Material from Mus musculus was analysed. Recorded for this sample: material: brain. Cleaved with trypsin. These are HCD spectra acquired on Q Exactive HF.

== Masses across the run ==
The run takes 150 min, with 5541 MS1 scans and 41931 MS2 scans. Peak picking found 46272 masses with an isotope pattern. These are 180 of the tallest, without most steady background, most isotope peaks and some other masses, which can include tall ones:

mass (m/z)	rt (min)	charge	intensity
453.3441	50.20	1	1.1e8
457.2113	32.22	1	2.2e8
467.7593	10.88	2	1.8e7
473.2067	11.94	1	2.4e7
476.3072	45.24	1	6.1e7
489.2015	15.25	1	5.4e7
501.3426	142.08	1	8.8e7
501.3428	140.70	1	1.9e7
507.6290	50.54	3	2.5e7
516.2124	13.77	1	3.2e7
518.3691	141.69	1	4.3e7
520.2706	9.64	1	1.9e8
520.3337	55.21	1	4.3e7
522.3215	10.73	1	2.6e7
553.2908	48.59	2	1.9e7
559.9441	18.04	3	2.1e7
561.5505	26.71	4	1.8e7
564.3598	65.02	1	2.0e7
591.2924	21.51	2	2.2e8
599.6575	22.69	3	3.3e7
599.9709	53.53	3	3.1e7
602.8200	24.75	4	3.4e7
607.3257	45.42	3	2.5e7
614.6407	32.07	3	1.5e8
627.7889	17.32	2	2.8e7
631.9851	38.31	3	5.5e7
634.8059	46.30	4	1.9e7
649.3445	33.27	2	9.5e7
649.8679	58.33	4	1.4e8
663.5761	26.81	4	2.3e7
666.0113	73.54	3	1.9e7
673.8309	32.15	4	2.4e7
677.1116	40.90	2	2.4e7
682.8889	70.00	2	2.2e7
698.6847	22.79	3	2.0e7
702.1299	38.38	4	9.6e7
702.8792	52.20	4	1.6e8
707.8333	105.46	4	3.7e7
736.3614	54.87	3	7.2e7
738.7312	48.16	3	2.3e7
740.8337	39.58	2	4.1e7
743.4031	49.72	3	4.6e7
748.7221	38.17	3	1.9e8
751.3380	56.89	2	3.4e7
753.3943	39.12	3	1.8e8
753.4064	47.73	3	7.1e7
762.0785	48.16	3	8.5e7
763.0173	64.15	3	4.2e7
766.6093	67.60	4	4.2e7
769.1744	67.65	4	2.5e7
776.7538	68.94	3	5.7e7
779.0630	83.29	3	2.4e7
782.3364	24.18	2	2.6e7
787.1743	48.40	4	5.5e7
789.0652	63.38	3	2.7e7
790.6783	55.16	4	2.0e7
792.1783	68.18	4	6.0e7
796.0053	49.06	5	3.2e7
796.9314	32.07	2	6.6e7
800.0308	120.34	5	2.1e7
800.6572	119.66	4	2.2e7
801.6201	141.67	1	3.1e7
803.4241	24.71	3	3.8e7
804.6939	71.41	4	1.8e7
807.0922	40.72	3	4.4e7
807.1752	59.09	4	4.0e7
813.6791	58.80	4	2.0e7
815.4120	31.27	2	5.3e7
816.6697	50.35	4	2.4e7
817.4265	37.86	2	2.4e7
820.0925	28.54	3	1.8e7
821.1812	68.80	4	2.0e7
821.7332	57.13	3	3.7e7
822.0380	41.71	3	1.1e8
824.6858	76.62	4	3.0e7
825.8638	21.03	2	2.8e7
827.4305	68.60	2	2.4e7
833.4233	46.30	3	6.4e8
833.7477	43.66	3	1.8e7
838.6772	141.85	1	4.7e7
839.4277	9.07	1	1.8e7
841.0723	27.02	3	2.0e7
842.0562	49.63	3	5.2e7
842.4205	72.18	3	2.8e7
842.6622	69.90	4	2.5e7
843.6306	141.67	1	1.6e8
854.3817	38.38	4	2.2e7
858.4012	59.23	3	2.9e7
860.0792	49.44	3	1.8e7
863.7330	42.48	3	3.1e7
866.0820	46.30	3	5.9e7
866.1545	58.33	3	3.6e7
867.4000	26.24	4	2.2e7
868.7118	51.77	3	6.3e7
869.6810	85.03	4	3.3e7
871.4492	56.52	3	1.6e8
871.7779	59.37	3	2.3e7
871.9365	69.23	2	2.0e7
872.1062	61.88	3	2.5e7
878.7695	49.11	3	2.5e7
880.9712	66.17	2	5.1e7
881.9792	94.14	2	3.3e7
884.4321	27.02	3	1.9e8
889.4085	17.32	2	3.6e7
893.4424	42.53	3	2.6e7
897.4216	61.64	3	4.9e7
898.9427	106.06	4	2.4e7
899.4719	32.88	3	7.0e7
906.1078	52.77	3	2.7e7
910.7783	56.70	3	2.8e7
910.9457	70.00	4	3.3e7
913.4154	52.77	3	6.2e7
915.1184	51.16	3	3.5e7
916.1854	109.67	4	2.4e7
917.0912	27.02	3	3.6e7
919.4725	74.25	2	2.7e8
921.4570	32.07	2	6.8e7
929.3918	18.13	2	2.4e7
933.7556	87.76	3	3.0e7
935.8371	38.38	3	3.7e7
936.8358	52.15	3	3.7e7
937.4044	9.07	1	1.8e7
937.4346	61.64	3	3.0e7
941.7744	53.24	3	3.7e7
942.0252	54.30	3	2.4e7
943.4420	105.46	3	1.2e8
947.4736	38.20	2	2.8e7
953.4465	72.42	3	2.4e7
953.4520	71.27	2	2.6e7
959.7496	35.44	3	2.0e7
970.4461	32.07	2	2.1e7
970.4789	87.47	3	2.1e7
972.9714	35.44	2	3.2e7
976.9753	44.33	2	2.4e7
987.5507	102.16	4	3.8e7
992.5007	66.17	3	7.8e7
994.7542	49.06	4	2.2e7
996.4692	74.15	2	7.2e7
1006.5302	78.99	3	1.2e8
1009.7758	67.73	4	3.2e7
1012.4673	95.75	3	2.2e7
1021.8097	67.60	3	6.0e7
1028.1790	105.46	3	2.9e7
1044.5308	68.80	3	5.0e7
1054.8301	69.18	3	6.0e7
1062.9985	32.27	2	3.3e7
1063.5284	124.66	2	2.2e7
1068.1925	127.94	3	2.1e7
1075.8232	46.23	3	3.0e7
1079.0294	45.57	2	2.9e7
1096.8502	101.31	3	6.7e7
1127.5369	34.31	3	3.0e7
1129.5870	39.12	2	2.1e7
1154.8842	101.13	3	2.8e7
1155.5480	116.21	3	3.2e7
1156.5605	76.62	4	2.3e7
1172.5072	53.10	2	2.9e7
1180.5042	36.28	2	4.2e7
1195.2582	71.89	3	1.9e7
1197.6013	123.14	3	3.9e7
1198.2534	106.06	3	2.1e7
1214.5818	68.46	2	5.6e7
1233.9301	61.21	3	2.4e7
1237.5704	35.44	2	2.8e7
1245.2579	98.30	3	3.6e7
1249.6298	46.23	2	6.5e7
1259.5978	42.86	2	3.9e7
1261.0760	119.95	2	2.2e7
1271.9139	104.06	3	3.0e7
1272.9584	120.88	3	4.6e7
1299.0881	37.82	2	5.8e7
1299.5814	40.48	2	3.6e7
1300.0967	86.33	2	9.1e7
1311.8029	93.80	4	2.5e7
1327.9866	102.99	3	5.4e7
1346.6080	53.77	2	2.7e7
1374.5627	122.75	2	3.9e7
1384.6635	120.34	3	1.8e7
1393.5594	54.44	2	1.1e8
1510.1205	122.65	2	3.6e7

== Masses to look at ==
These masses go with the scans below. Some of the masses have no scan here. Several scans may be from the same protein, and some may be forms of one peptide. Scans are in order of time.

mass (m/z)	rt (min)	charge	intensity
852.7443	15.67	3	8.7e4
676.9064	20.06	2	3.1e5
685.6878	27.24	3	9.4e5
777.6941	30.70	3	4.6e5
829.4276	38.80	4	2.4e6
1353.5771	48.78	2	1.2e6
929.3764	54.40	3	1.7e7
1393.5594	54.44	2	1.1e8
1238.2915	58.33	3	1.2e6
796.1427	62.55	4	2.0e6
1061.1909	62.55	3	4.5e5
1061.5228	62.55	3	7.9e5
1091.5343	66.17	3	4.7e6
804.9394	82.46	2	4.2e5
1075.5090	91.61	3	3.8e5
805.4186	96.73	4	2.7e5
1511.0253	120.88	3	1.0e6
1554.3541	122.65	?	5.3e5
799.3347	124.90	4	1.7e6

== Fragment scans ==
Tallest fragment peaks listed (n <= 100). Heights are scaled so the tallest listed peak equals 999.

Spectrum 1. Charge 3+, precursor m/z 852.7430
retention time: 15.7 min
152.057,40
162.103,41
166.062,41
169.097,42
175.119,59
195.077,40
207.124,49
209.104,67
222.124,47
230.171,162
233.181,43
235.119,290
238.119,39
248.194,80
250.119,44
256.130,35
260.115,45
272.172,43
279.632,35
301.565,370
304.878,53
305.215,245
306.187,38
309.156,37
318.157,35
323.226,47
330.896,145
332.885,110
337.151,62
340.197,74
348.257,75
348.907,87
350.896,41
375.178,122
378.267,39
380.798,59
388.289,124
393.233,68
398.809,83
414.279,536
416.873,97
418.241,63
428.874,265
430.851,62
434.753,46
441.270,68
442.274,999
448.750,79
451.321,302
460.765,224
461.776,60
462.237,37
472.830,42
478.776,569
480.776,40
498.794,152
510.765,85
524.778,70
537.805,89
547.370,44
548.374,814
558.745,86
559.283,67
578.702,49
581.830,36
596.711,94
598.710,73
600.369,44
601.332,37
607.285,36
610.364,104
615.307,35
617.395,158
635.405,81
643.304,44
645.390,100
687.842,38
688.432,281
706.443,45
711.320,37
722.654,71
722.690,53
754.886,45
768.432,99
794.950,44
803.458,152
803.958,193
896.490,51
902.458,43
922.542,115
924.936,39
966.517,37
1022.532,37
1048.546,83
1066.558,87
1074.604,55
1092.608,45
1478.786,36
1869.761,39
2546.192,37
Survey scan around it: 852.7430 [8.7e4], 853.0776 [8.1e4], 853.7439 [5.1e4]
Putative peptide: [TMTpro]-HPASAQSTPSST[Phospho]PHAS[Phospho]PK[TMTpro]
Match confidence: 60%
Not ruled out: [TMTpro]-HPASAQSTPS[Phospho]STPHAS[Phospho]PK[TMTpro] 20%; [TMTpro]-HPASAQSTPSS[Phospho]TPHAS[Phospho]PK[TMTpro] 15%
The fragments leave the site open.
From: Putative monooxygenase p33MONOX (P33monox, Q9DBN4)
Assigned peaks (top candidate):
PAS-18 internal: 238.119
PAS internal: 256.130
intact tag: 305.215
b4-18^2: 340.197
a1: 414.279
b1: 442.274
b6^2: 448.750
y1: 451.321
y6-98^2: 461.776
y5^2: 462.237
y6^2: 510.765
y2: 548.374
b3: 610.364
y3-98: 617.395
y10-98^2: 687.842
y4-98: 688.432
b5: 768.432
b6: 896.490
y6-98: 922.542
b8-18: 1066.558

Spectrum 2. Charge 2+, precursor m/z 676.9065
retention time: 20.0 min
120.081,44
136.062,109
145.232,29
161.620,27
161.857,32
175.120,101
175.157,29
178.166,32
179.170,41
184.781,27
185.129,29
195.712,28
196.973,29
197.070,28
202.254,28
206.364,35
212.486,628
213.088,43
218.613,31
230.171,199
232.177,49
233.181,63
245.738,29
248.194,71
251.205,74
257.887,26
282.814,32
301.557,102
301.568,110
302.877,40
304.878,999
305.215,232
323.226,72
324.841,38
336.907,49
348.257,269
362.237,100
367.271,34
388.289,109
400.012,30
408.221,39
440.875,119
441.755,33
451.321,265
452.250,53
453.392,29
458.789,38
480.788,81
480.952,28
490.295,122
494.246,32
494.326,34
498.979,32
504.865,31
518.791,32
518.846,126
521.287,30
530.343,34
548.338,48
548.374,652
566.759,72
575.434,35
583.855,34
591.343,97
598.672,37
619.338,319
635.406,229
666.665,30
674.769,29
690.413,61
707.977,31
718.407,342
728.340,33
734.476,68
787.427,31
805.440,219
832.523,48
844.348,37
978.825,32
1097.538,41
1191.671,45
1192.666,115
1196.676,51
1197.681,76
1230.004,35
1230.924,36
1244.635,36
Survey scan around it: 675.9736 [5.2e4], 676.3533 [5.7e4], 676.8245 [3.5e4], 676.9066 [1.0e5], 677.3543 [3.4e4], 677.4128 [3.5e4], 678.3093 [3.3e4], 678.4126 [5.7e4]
Putative peptide: [TMTpro]-GQEVSPK[TMTpro]
Match confidence: 99%
From: Ubiquitin carboxyl-terminal hydrolase isozyme L1 (Uchl1, Q9R0P9)
Assigned peaks:
intact tag: 305.215
b1: 362.237
y1: 451.321
b2: 490.295
y2: 548.374
a3: 591.343
b3: 619.338
y3: 635.406
a4: 690.413
b4: 718.407
y4: 734.476
b5-18: 787.427
b5: 805.440

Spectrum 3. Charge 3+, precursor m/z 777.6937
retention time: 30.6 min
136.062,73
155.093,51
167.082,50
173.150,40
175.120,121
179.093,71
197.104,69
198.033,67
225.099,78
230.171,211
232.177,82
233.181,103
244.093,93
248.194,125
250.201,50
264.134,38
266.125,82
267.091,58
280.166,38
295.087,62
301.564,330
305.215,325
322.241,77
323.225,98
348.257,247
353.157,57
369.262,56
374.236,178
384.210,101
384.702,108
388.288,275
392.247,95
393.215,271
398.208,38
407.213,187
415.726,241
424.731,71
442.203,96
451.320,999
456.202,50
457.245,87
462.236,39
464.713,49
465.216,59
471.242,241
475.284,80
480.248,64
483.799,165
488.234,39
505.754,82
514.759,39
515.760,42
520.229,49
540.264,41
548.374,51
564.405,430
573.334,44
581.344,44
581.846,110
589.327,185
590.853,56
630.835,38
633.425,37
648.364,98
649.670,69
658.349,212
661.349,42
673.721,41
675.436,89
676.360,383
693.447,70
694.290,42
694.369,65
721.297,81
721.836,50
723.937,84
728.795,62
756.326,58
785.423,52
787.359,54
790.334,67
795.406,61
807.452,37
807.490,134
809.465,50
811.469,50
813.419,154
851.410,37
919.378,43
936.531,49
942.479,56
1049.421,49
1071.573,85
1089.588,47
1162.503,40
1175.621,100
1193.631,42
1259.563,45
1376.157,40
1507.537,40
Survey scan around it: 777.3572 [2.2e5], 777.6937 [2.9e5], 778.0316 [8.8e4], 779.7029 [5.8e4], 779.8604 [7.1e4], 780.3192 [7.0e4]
Putative peptide: [TMTpro]-ST[Phospho]NSHQSS[Phospho]TENELK[TMTpro] with an M+1 precursor
Match confidence: 30%
Not ruled out: [TMTpro]-ST[Phospho]NSHQSST[Phospho]ENELK[TMTpro] with an M+1 precursor 20%; [TMTpro]-S[Phospho]TNSHQSS[Phospho]TENELK[TMTpro] with an M+1 precursor 15%; [TMTpro]-S[Phospho]TNSHQSST[Phospho]ENELK[TMTpro] with an M+1 precursor 10%
The fragments leave the site open.
From: R3H domain containing 1 (R3hdm1, E9Q9Q2), if the peptide is right
Assigned peaks (top candidate):
intact tag: 305.215
SHQ internal: 353.157
b1: 392.247
b5-98^2: 407.213
y1: 451.320
b5^2: 456.202
b6-98^2: 471.242
b2-98: 475.284
b7-98^2: 514.759
b6^2: 520.229
y2: 564.405
b3-98: 589.327
y9-98^2: 661.349
y3-18: 675.436
b4-98: 676.360
y3: 693.447
b4-18: 756.326
y4: 807.490
b5-98: 813.419
y5: 936.531
y8-98: 1193.631

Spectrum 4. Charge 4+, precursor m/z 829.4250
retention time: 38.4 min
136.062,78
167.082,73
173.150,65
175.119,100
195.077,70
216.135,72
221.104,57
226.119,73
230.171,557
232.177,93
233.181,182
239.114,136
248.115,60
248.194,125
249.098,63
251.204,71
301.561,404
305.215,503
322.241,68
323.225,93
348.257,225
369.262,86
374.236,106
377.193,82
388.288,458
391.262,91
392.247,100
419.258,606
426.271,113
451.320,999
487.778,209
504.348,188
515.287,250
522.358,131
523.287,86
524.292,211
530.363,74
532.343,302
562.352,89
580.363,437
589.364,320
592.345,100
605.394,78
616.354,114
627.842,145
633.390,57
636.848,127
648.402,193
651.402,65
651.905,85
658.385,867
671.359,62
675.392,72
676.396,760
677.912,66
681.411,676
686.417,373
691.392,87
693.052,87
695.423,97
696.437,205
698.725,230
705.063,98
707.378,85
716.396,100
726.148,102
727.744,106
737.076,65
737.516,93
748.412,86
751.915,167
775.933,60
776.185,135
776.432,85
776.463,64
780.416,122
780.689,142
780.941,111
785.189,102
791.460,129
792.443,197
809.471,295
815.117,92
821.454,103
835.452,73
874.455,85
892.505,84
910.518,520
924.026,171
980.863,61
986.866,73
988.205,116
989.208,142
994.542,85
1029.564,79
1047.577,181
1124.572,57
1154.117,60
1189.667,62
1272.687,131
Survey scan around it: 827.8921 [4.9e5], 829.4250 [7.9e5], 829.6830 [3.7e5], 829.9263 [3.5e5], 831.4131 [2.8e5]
Putative peptide: [TMTpro]-NLGSPPK[TMTpro]S[Phospho]PTHAS[Phospho]PQHTQTEK[TMTpro]
Match confidence: 95%
From: Bridge-like lipid transfer protein family member 3B (Bltp3b, A2RSJ4)
Assigned peaks:
TH-18 internal: 221.104
PQ internal: 226.119
TH internal: 239.114
intact tag: 305.215
a1: 391.262
b1: 419.258
y1: 451.320
a2: 504.348
y6-18^2: 515.287
y6^2: 524.292
PK[TMTpro] internal: 530.363
b2: 532.343
y2-18: 562.352
y2: 580.363
b3: 589.364
y8-18^2: 627.842
y8^2: 636.848
a4: 648.402
b7^2: 651.905
b4-18: 658.385
y9-98^2: 671.359
b4: 676.396
y3: 681.411
b8-98^2: 686.417
y4-18: 791.460
y4-17: 792.443
y4: 809.471
y13-98^2: 874.455
y5-18: 892.505
y5: 910.518
y6-18: 1029.564
y6: 1047.577
y8: 1272.687

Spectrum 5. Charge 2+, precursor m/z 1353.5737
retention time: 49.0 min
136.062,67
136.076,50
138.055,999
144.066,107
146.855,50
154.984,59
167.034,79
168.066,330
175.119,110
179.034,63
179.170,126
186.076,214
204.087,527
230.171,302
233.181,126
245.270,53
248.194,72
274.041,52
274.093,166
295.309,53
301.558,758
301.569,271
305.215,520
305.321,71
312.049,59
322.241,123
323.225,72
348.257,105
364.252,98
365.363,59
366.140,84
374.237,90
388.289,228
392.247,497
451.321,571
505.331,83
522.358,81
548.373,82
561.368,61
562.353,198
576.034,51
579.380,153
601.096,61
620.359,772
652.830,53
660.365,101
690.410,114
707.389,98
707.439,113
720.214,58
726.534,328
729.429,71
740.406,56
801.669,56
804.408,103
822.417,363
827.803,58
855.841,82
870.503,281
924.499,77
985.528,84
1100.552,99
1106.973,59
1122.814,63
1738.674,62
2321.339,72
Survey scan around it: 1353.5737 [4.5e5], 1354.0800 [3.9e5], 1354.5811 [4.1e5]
Putative peptide: [TMTpro]-SLDSDES[Phospho]EDEDDDYQQK[TMTpro]
Match confidence: 99%
From: 28 kDa heat- and acid-stable phosphoprotein (Pdap1, Q3UHX2)
Assigned peaks:
imm Y: 136.076
intact tag: 305.215
a1: 364.252
b1: 392.247
y1: 451.321
b2: 505.331
y2-18: 561.368
y2-17: 562.353
y2: 579.380
b3: 620.359
y3-17: 690.410
b4: 707.389
y3: 707.439
b5-18: 804.408
b5: 822.417
y4: 870.503
y5: 985.528
y6: 1100.552
b13-98: 1738.674

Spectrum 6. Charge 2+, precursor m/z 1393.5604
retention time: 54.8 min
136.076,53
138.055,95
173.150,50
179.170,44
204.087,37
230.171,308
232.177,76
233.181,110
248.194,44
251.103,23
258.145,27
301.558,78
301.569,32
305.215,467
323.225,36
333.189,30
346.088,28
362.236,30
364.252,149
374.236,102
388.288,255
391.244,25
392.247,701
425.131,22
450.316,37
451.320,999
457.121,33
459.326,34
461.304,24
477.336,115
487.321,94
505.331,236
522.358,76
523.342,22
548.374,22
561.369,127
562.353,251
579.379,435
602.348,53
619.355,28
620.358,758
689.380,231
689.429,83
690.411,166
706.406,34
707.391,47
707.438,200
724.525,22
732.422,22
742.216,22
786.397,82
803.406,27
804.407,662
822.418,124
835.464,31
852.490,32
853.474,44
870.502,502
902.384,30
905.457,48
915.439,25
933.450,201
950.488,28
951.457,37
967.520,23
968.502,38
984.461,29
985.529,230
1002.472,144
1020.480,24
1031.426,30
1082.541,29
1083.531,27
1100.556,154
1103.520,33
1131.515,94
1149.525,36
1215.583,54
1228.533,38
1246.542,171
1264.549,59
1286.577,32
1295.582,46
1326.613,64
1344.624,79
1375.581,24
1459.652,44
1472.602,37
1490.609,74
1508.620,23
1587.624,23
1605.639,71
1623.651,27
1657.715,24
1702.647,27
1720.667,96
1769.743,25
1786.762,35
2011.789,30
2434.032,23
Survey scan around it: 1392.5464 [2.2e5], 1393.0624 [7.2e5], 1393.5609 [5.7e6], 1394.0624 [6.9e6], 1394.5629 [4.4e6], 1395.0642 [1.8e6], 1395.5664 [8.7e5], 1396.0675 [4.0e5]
Against scan 5, the neutral mass is about 79.97 Da heavier. Recurring here: that scan's b2, b3, y1, y2, y3, y4, y5 and y6. Moved by the same mass: that scan's b5 to 902.384.
Putative peptide: [TMTpro]-SLDS[Phospho]DES[Phospho]EDEDDDYQQK[TMTpro]
Match confidence: 99%
From: 28 kDa heat- and acid-stable phosphoprotein (Pdap1, Q3UHX2)
Assigned peaks:
imm Y: 136.076
intact tag: 305.215
DDD internal: 346.088
a1: 364.252
b1: 392.247
y1: 451.320
a2: 477.336
b2-18: 487.321
b2: 505.331
y2-18: 561.369
y2-17: 562.353
y2: 579.379
b3-18: 602.348
b3: 620.358
b4-98: 689.380
y3-18: 689.429
y3-17: 690.411
y3: 707.438
b5-98: 804.407
y4-18: 852.490
y4-17: 853.474
y4: 870.502
b5: 902.384
b6-98: 933.450
y5-18: 967.520
y5-17: 968.502
y5: 985.529
b6: 1031.426
y6-18: 1082.541
y6-17: 1083.531
y6: 1100.556
y7: 1215.583
y8-18: 1326.613
y8: 1344.624
y9: 1459.652
y11-98: 1657.715
y12-98: 1786.762

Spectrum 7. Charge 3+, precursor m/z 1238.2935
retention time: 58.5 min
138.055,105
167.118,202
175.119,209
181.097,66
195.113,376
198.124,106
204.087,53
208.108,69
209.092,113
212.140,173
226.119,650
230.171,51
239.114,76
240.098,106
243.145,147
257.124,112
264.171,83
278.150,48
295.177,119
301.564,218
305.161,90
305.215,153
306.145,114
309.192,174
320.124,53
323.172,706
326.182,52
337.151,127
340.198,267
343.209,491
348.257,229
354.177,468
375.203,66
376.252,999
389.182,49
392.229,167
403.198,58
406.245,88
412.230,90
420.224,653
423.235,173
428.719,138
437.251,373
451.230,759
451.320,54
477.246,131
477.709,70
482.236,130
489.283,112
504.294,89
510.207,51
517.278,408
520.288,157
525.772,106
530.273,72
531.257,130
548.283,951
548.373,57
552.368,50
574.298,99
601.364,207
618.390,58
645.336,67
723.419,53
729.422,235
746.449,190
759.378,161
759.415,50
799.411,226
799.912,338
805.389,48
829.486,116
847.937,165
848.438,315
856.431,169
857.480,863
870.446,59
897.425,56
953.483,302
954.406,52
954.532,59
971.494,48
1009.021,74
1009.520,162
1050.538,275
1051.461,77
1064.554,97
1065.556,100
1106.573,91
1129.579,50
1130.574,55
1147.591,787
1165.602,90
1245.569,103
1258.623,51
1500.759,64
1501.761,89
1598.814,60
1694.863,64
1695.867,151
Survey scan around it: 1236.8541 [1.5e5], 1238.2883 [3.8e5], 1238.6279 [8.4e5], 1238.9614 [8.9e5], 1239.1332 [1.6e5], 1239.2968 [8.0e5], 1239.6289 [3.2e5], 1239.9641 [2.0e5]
Putative peptide: [TMTpro]-APQQQPPPQQPPPPQPPPQQPPPPPSYS[Phospho]PAR
Match confidence: 98%
From: Heterogeneous nuclear ribonucleoprotein U-like protein 1 (Hnrnpul1, Q8VDM6)
Assigned peaks:
y1: 175.119
intact tag: 305.215
QPP internal: 323.172
y3-17: 326.182
y3: 343.209
a1: 348.257
PQQ internal: 354.177
b1: 376.252
y4-98: 412.230
QPPP internal: 420.224
y8-98^2: 428.719
QQPP internal: 451.230
y9-98^2: 477.246
y8^2: 477.709
PQQQ internal: 482.236
y4: 510.207
PPPPQ internal: 517.278
y10-98^2: 525.772
PPPQQ internal: 548.283
y11-98^2: 574.298
b3: 601.364
PPPQQP internal: 645.336
b4: 729.422
y7-98: 759.378
y15-98^2: 799.411
y15-98^2 M+1: 799.912
a5: 829.486
y16-98^2: 847.937
y16-98^2 M+1: 848.438
y8-98: 856.431
b5: 857.480
y9-98: 953.483
y8: 954.406
b6: 954.532
y19-98^2: 1009.021
y19-98^2 M+1: 1009.520
y10-98: 1050.538
y9: 1051.461
y11-98: 1147.591
y11: 1245.569
y14-98: 1500.759
y14-98 M+1: 1501.761
y16-98: 1694.863

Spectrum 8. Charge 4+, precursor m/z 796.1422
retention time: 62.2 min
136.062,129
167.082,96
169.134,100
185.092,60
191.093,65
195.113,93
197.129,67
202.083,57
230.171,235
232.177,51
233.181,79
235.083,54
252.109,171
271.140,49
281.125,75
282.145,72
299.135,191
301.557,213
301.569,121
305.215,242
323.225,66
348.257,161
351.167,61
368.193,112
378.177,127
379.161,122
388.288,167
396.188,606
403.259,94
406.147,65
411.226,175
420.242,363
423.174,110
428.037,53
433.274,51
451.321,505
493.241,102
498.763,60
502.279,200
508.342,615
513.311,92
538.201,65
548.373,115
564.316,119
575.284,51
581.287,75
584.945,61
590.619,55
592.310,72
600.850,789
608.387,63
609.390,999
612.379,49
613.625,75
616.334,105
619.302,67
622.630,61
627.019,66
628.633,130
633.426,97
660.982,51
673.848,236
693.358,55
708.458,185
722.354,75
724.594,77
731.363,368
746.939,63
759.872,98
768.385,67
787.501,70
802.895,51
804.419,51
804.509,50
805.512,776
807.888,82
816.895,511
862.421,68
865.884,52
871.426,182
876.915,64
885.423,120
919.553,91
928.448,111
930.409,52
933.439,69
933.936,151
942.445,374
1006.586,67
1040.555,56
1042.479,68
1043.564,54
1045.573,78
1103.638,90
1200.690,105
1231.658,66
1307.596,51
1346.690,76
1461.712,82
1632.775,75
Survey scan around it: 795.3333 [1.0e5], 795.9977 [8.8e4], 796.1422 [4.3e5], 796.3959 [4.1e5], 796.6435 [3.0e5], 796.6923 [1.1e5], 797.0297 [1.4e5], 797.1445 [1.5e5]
Putative peptide: [TMTpro]-DGSTRLS[Phospho]LDDDGNHNPPSNPVTGK[TMTpro]
Match confidence: 95%
From: Bridge-like lipid transfer protein family member 3B (Bltp3b, A2RSJ4)
Assigned peaks:
PS-18 internal: 167.082
PV-28 internal: 169.134
PS internal: 185.092
PP internal: 195.113
PV internal: 197.129
SN internal: 202.083
NH internal: 252.109
PSN-18 internal: 281.125
PPS internal: 282.145
PSN internal: 299.135
intact tag: 305.215
NPPS internal: 396.188
y5^2: 403.259
b5^2: 411.226
b1: 420.242
GNHN internal: 423.174
y1: 451.321
PPSNP internal: 493.241
b7-98^2: 502.279
y2: 508.342
PPSNPV internal: 592.310
y9^2: 600.850
y3: 609.390
b9-98^2: 616.334
b10-98^2: 673.848
y4: 708.458
b11-98^2: 731.363
b12-98^2: 759.872
y5-18: 787.501
b5-17: 804.419
y5: 805.512
b13-98^2: 816.895
b13^2: 865.884
b14-98^2: 885.423
y6: 919.553
b15-98^2: 942.445
y7: 1006.586
y8: 1103.638
y9: 1200.690
b9-98: 1231.658
b10-98: 1346.690
b11-98: 1461.712
b13-98: 1632.775

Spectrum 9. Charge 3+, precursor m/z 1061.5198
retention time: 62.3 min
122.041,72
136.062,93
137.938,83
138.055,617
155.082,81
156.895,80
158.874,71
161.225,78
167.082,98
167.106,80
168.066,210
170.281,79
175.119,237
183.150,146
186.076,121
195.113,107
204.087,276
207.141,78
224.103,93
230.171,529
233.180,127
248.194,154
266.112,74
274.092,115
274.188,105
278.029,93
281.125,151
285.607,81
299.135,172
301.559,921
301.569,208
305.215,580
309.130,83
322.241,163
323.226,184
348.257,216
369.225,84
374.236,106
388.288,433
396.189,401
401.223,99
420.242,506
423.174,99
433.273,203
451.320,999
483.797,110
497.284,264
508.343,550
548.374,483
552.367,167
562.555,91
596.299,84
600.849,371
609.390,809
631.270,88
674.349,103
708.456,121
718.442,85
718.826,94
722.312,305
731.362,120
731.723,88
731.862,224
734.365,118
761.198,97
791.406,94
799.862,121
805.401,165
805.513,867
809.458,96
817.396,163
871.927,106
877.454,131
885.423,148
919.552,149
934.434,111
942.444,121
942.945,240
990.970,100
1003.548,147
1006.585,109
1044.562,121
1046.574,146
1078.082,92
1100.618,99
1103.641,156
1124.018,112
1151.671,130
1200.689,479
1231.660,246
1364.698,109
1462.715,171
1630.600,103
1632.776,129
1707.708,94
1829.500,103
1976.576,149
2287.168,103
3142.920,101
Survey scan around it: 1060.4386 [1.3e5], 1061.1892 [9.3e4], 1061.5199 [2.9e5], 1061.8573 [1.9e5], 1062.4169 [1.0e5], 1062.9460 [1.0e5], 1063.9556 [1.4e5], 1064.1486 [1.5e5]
Putative peptide: [TMTpro]-DGS[Phospho]TRLSLDDDGNHNPPSNPVTGK[TMTpro] with an M+1 precursor
Match confidence: 50%
Not ruled out: [TMTpro]-DGST[Phospho]RLSLDDDGNHNPPSNPVTGK[TMTpro] with an M+1 precursor 30%; [TMTpro]-DGSTRLS[Phospho]LDDDGNHNPPSNPVTGK[TMTpro] with an M+1 precursor 20%
The fragments leave the site open.
From: Bridge-like lipid transfer protein family member 3B (Bltp3b, A2RSJ4)
Assigned peaks (top candidate):
PSN-18 internal: 281.125
PSN internal: 299.135
intact tag: 305.215
GNH internal: 309.130
NPPS internal: 396.189
b1: 420.242
GNHN internal: 423.174
y1: 451.320
y2: 508.343
y9^2: 600.849
y3: 609.390
y4: 708.456
b11-98^2: 731.362
b11-98^2 M+1: 731.862
b12-18^2: 799.862
y5: 805.513
b14-98^2: 885.423
y6: 919.552
b15-98^2: 942.444
b15-98^2 M+1: 942.945
b16-98^2: 990.970
b7-98: 1003.548
y7: 1006.585
y8: 1103.641
y9: 1200.689
b9-98: 1231.660
b13-98: 1632.776

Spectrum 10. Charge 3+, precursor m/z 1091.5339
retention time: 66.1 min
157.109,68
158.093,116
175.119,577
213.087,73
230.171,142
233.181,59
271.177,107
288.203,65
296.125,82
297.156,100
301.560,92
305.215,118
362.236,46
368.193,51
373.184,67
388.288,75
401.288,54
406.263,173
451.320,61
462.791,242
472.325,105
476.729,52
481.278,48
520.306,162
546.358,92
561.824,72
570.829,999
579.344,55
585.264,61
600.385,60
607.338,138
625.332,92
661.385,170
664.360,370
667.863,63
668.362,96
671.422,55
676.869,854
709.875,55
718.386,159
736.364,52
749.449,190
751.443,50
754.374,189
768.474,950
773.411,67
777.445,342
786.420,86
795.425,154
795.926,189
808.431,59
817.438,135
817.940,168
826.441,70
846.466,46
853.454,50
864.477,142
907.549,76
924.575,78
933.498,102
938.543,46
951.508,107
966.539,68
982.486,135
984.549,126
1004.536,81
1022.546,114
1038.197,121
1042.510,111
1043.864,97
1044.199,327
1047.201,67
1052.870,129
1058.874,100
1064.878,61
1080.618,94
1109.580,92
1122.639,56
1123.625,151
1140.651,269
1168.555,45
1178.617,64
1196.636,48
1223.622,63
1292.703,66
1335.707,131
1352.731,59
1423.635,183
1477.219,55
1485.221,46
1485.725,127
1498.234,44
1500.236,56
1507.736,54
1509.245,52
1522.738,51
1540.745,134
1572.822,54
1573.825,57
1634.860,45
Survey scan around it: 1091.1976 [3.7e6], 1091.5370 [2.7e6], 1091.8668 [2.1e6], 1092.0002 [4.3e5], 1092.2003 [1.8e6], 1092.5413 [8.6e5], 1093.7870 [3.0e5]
Putative peptide: [TMTpro]-TNSGISSASGGSTEPTT[Phospho]PDSERPAQALLR with an M+1 precursor
Match confidence: 95%
From: Ral GTPase-activating protein subunit beta (Ralgapb, Q8BQZ4)
Assigned peaks:
y1-18: 157.109
y1-17: 158.093
y1: 175.119
PD internal: 213.087
y2-17: 271.177
y2: 288.203
PAQ internal: 297.156
intact tag: 305.215
PAQA internal: 368.193
SER internal: 373.184
y3: 401.288
b1: 406.263
y8^2: 462.791
y4: 472.325
PAQAL internal: 481.278
b2: 520.306
y10-18^2: 561.824
y10^2: 570.829
a3: 579.344
PDSER internal: 585.264
y5: 600.385
b3: 607.338
b4: 664.360
y12-18^2: 667.863
y12-17^2: 668.362
y6: 671.422
y12^2: 676.869
y13-98^2: 718.386
a5: 749.449
y7-17: 751.443
y7: 768.474
b5: 777.445
y15-98^2: 817.438
y15-98^2 M+1: 817.940
b6-18: 846.466
b6: 864.477
y8-17: 907.549
y8: 924.575
b7-18: 933.498
b7: 951.508
b8-18: 1004.536
b8: 1022.546
b9: 1109.580
y10-18: 1122.639
y10-17: 1123.625
y10: 1140.651
b11: 1223.622
y12-17: 1335.707
y12: 1352.731
b14-18: 1522.738
b14: 1540.745

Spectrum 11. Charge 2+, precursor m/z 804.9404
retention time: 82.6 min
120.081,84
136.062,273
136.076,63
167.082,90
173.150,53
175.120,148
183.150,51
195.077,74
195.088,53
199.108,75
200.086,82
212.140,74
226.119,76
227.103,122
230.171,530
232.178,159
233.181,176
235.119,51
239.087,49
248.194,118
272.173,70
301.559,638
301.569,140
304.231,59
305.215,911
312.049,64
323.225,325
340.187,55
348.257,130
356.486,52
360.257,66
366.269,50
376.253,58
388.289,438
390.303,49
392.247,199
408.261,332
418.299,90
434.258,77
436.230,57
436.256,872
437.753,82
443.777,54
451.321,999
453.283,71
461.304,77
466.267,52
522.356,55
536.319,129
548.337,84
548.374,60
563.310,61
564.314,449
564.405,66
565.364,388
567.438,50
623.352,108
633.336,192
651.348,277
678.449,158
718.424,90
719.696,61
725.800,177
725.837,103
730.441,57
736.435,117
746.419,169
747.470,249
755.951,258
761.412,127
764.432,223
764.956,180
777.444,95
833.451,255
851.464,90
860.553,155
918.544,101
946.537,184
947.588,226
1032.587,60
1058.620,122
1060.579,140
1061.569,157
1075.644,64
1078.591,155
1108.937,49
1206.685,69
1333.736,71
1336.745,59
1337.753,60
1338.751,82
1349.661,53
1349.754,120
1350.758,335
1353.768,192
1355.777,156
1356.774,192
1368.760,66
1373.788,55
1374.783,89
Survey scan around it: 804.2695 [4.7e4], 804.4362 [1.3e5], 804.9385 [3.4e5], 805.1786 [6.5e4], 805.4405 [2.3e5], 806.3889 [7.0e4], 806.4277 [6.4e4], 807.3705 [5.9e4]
Putative peptide: [TMTpro]-MQSLS[Phospho]LNK[TMTpro]
Match confidence: 99%
From: 28 kDa heat- and acid-stable phosphoprotein (Pdap1, Q3UHX2)
Assigned peaks:
intact tag: 305.215
a1: 408.261
b1: 436.256
y1: 451.321
a2: 536.319
y2-17: 548.337
b2: 564.314
y2: 565.364
a3: 623.352
b3-18: 633.336
b3: 651.348
y3: 678.449
a4: 736.435
b4-18: 746.419
y4-98: 747.470
p-98^2: 755.951
b4: 764.432
b5-98: 833.451
y5-98: 860.553
b6-98: 946.537
y6-98: 947.588
b7-98: 1060.579
y7-98: 1075.644

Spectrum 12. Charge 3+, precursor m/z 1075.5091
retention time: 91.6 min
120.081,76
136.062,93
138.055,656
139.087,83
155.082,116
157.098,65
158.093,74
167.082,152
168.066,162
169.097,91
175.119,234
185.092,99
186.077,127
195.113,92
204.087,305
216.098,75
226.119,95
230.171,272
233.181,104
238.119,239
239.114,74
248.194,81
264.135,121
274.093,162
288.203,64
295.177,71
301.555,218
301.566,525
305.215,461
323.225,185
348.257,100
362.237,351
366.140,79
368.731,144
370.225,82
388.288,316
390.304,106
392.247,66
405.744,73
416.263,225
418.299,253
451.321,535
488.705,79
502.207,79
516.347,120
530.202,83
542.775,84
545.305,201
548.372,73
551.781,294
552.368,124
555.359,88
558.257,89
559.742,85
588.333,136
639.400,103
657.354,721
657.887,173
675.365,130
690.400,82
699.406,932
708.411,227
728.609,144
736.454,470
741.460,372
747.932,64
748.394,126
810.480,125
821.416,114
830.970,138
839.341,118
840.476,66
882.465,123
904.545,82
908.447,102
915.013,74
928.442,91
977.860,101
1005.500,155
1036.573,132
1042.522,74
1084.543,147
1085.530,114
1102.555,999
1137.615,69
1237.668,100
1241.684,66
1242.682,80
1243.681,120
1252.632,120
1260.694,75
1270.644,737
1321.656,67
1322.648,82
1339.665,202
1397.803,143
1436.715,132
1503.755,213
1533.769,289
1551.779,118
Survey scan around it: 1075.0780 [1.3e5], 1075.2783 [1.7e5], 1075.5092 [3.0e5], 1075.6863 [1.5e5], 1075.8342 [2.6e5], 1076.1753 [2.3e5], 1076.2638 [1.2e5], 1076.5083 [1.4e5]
Putative peptide: [TMTpro]-GPES[Phospho]PQK[TMTpro]T[Phospho]PPS[Phospho]PAPPSFEEQLR
Match confidence: 50%
From: Ankyrin repeat domain-containing protein 13D (Ankrd13d, Q6PD24), if the peptide is right
Assigned peaks:
imm F: 120.081
y1-17: 158.093
y1: 175.119
y2: 288.203
intact tag: 305.215
b1: 362.237
y3: 416.263
PPS[Phospho]PA internal: 530.202
y9-18^2: 542.775
y4: 545.305
y9^2: 551.781
PPSFE internal: 558.257
b3: 588.333
b4-98: 657.354
b7-98^2: 657.887
b8-98^2: 748.394
y6: 821.416
b6-98: 882.465
y7: 908.447
y8: 1005.500
y9-18: 1084.543
y9-17: 1085.530
y9: 1102.555
y11-18: 1252.632
y11: 1270.644
y12-98: 1339.665
y13-98: 1436.715
y14-98: 1533.769

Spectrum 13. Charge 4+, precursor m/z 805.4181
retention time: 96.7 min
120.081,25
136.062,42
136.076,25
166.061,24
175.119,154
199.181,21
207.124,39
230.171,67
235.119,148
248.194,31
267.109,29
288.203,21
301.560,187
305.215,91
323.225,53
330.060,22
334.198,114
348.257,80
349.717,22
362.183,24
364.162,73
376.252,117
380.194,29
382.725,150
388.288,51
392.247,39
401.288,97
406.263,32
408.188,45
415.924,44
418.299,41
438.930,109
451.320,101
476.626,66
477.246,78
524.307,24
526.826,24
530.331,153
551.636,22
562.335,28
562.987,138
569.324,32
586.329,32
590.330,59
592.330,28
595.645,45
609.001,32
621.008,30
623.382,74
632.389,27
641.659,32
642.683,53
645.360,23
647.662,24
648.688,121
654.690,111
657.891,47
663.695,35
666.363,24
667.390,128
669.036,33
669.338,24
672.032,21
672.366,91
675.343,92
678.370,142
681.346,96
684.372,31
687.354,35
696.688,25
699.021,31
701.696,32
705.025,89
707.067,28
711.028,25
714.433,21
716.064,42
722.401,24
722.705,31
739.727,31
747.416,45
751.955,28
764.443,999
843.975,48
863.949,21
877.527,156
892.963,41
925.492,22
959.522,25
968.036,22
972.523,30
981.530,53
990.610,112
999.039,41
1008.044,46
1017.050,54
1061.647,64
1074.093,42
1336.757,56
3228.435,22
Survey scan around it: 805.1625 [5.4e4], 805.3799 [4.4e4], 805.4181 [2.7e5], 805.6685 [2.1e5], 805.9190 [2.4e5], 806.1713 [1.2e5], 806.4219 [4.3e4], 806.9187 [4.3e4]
Putative peptide: [TMTpro]-APS[Phospho]RK[TMTpro]DSLGS[Phospho]DSSTAIIPHELIR
Match confidence: 75%
Not ruled out: [TMTpro]-APS[Phospho]RK[TMTpro]DS[Phospho]LGSDSSTAIIPHELIR 20%
The fragments leave the site open.
From: Suppressor of fused homolog (Sufu, Q9Z0P7)
Assigned peaks (top candidate):
y1: 175.119
PH-28 internal: 207.124
PH internal: 235.119
HE internal: 267.109
y2: 288.203
intact tag: 305.215
y5^2: 334.198
a1: 348.257
b4-98^2: 349.717
HEL-18 internal: 362.183
PHE internal: 364.162
b1: 376.252
HEL internal: 380.194
y6^2: 382.725
y3: 401.288
IPHE internal: 477.246
y4: 530.331
PHELI internal: 590.330
b6-98^2: 623.382
y5: 667.390
b6^2: 672.366
y6-17: 747.416
b9-98^2: 751.955
y6: 764.443
y7: 877.527
b11-98^2: 892.963
y8: 990.610
y9: 1061.647
y12: 1336.757

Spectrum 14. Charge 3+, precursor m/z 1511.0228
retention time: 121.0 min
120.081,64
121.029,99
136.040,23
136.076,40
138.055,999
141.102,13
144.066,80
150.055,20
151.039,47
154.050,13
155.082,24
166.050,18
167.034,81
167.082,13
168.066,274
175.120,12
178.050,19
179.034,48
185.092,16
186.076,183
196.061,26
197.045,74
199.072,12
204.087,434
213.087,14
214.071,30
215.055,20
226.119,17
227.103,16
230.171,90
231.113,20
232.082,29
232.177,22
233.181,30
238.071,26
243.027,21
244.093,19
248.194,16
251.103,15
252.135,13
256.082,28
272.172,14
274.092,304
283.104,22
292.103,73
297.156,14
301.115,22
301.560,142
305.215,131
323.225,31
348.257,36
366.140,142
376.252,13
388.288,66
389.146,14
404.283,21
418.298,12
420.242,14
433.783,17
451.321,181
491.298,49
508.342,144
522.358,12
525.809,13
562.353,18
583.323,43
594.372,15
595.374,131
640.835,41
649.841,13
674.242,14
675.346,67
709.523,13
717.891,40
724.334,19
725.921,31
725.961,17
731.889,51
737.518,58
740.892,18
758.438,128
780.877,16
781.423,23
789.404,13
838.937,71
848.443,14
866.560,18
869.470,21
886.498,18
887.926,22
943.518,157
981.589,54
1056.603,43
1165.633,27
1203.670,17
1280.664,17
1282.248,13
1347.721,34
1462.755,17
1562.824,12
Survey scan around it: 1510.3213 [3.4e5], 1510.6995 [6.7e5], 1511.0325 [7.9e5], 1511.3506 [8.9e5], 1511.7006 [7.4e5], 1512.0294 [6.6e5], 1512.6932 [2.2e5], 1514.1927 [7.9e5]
Putative peptide: [TMTpro]-K[TMTpro]EDS[Phospho]DDS[Phospho]LVDYGEGVNGQFNEDGSFIGQYSGK[TMTpro] with an M+2 precursor
Match confidence: 95%
From: Isoform 3 of Neuronal cell adhesion molecule (Nrcam, Q810U4-3) (or a close relative)
Assigned peaks:
imm F: 120.081
imm Y: 136.076
GEG internal: 244.093
intact tag: 305.215
b2^2: 433.783
y1: 451.321
b3^2: 491.298
y2: 508.342
b4-98^2: 525.809
b5-98^2: 583.323
y3: 595.374
b6-98^2: 640.835
a1: 709.523
b7-98^2: 724.334
b1: 737.518
y4: 758.438
b8-98^2: 780.877
b2: 866.560
y5-17: 869.470
y5: 886.498
b10-98^2: 887.926
y6: 943.518
b3: 981.589
y7: 1056.603
b5-98: 1165.633
y8: 1203.670
b6-98: 1280.664
y10: 1347.721
y11: 1462.755

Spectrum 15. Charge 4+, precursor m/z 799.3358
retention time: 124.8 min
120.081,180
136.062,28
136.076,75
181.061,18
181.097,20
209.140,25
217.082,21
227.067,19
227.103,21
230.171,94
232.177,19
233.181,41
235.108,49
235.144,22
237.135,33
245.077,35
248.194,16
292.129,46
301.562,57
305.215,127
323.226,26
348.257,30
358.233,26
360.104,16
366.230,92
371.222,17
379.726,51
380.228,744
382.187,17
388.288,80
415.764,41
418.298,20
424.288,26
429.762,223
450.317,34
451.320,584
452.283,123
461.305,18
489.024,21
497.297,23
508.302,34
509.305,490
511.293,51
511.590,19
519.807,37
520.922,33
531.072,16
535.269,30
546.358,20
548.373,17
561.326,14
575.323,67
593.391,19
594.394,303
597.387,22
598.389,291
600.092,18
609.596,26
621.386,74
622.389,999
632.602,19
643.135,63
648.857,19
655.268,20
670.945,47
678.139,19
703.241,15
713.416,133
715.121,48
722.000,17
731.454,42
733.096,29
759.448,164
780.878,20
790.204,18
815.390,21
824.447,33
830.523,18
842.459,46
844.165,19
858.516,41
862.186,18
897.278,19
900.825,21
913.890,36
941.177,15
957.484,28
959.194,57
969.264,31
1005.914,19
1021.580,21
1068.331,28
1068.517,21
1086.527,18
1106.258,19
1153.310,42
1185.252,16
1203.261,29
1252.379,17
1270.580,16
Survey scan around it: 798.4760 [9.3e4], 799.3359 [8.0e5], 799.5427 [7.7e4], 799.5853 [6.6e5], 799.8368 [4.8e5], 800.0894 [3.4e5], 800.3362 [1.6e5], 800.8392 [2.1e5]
Putative peptide: no confident match

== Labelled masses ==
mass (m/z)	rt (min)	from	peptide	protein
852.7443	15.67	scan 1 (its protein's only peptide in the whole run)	[TMTpro]-HPASAQSTPSST[Phospho]PHAS[Phospho]PK[TMTpro] (site uncertain)	P33monox (rests on one peptide)
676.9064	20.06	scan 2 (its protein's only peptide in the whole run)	[TMTpro]-GQEVSPK[TMTpro]	Uchl1 (rests on one peptide)
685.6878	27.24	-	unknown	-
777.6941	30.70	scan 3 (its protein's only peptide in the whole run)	[TMTpro]-ST[Phospho]NSHQSS[Phospho]TENELK[TMTpro] with an M+1 precursor (only a guess)	R3hdm1, if the peptide is right (rests on one peptide)
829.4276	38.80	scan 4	[TMTpro]-NLGSPPK[TMTpro]S[Phospho]PTHAS[Phospho]PQHTQTEK[TMTpro]	Bltp3b
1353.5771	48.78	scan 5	[TMTpro]-SLDSDES[Phospho]EDEDDDYQQK[TMTpro]	Pdap1
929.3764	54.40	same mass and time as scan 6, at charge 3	[TMTpro]-SLDS[Phospho]DES[Phospho]EDEDDDYQQK[TMTpro]	Pdap1
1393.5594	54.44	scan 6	[TMTpro]-SLDS[Phospho]DES[Phospho]EDEDDDYQQK[TMTpro]	Pdap1
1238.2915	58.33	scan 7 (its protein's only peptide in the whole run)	[TMTpro]-APQQQPPPQQPPPPQPPPQQPPPPPSYS[Phospho]PAR	Hnrnpul1 (rests on one peptide)
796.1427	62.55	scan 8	[TMTpro]-DGSTRLS[Phospho]LDDDGNHNPPSNPVTGK[TMTpro]	Bltp3b
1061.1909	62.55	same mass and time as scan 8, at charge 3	[TMTpro]-DGSTRLS[Phospho]LDDDGNHNPPSNPVTGK[TMTpro]	Bltp3b
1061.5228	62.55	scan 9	[TMTpro]-DGS[Phospho]TRLSLDDDGNHNPPSNPVTGK[TMTpro] with an M+1 precursor (site uncertain)	Bltp3b
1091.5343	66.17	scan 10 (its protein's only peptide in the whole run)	[TMTpro]-TNSGISSASGGSTEPTT[Phospho]PDSERPAQALLR with an M+1 precursor	Ralgapb (rests on one peptide)
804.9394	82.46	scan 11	[TMTpro]-MQSLS[Phospho]LNK[TMTpro]	Pdap1
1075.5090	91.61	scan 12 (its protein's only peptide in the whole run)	[TMTpro]-GPES[Phospho]PQK[TMTpro]T[Phospho]PPS[Phospho]PAPPSFEEQLR (uncertain)	Ankrd13d, if the peptide is right (rests on one peptide)
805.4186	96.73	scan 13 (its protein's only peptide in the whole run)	[TMTpro]-APS[Phospho]RK[TMTpro]DSLGS[Phospho]DSSTAIIPHELIR (site uncertain)	Sufu (rests on one peptide)
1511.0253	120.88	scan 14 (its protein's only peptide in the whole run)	[TMTpro]-K[TMTpro]EDS[Phospho]DDS[Phospho]LVDYGEGVNGQFNEDGSFIGQYSGK[TMTpro] with an M+2 precursor	Nrcam (or a close relative) (rests on one peptide)
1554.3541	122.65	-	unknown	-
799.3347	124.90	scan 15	unknown	-

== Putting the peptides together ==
- Scans 4, 8 and 9: 2 peptides of Bridge-like lipid transfer protein family member 3B (Bltp3b, A2RSJ4). These scans cover residues 411-431 and 1014-1037 of its 1457 residues.
- Scans 5, 6 and 11: 2 peptides of 28 kDa heat- and acid-stable phosphoprotein (Pdap1, Q3UHX2). These scans cover residues 57-73 and 174-181 of its 181 residues.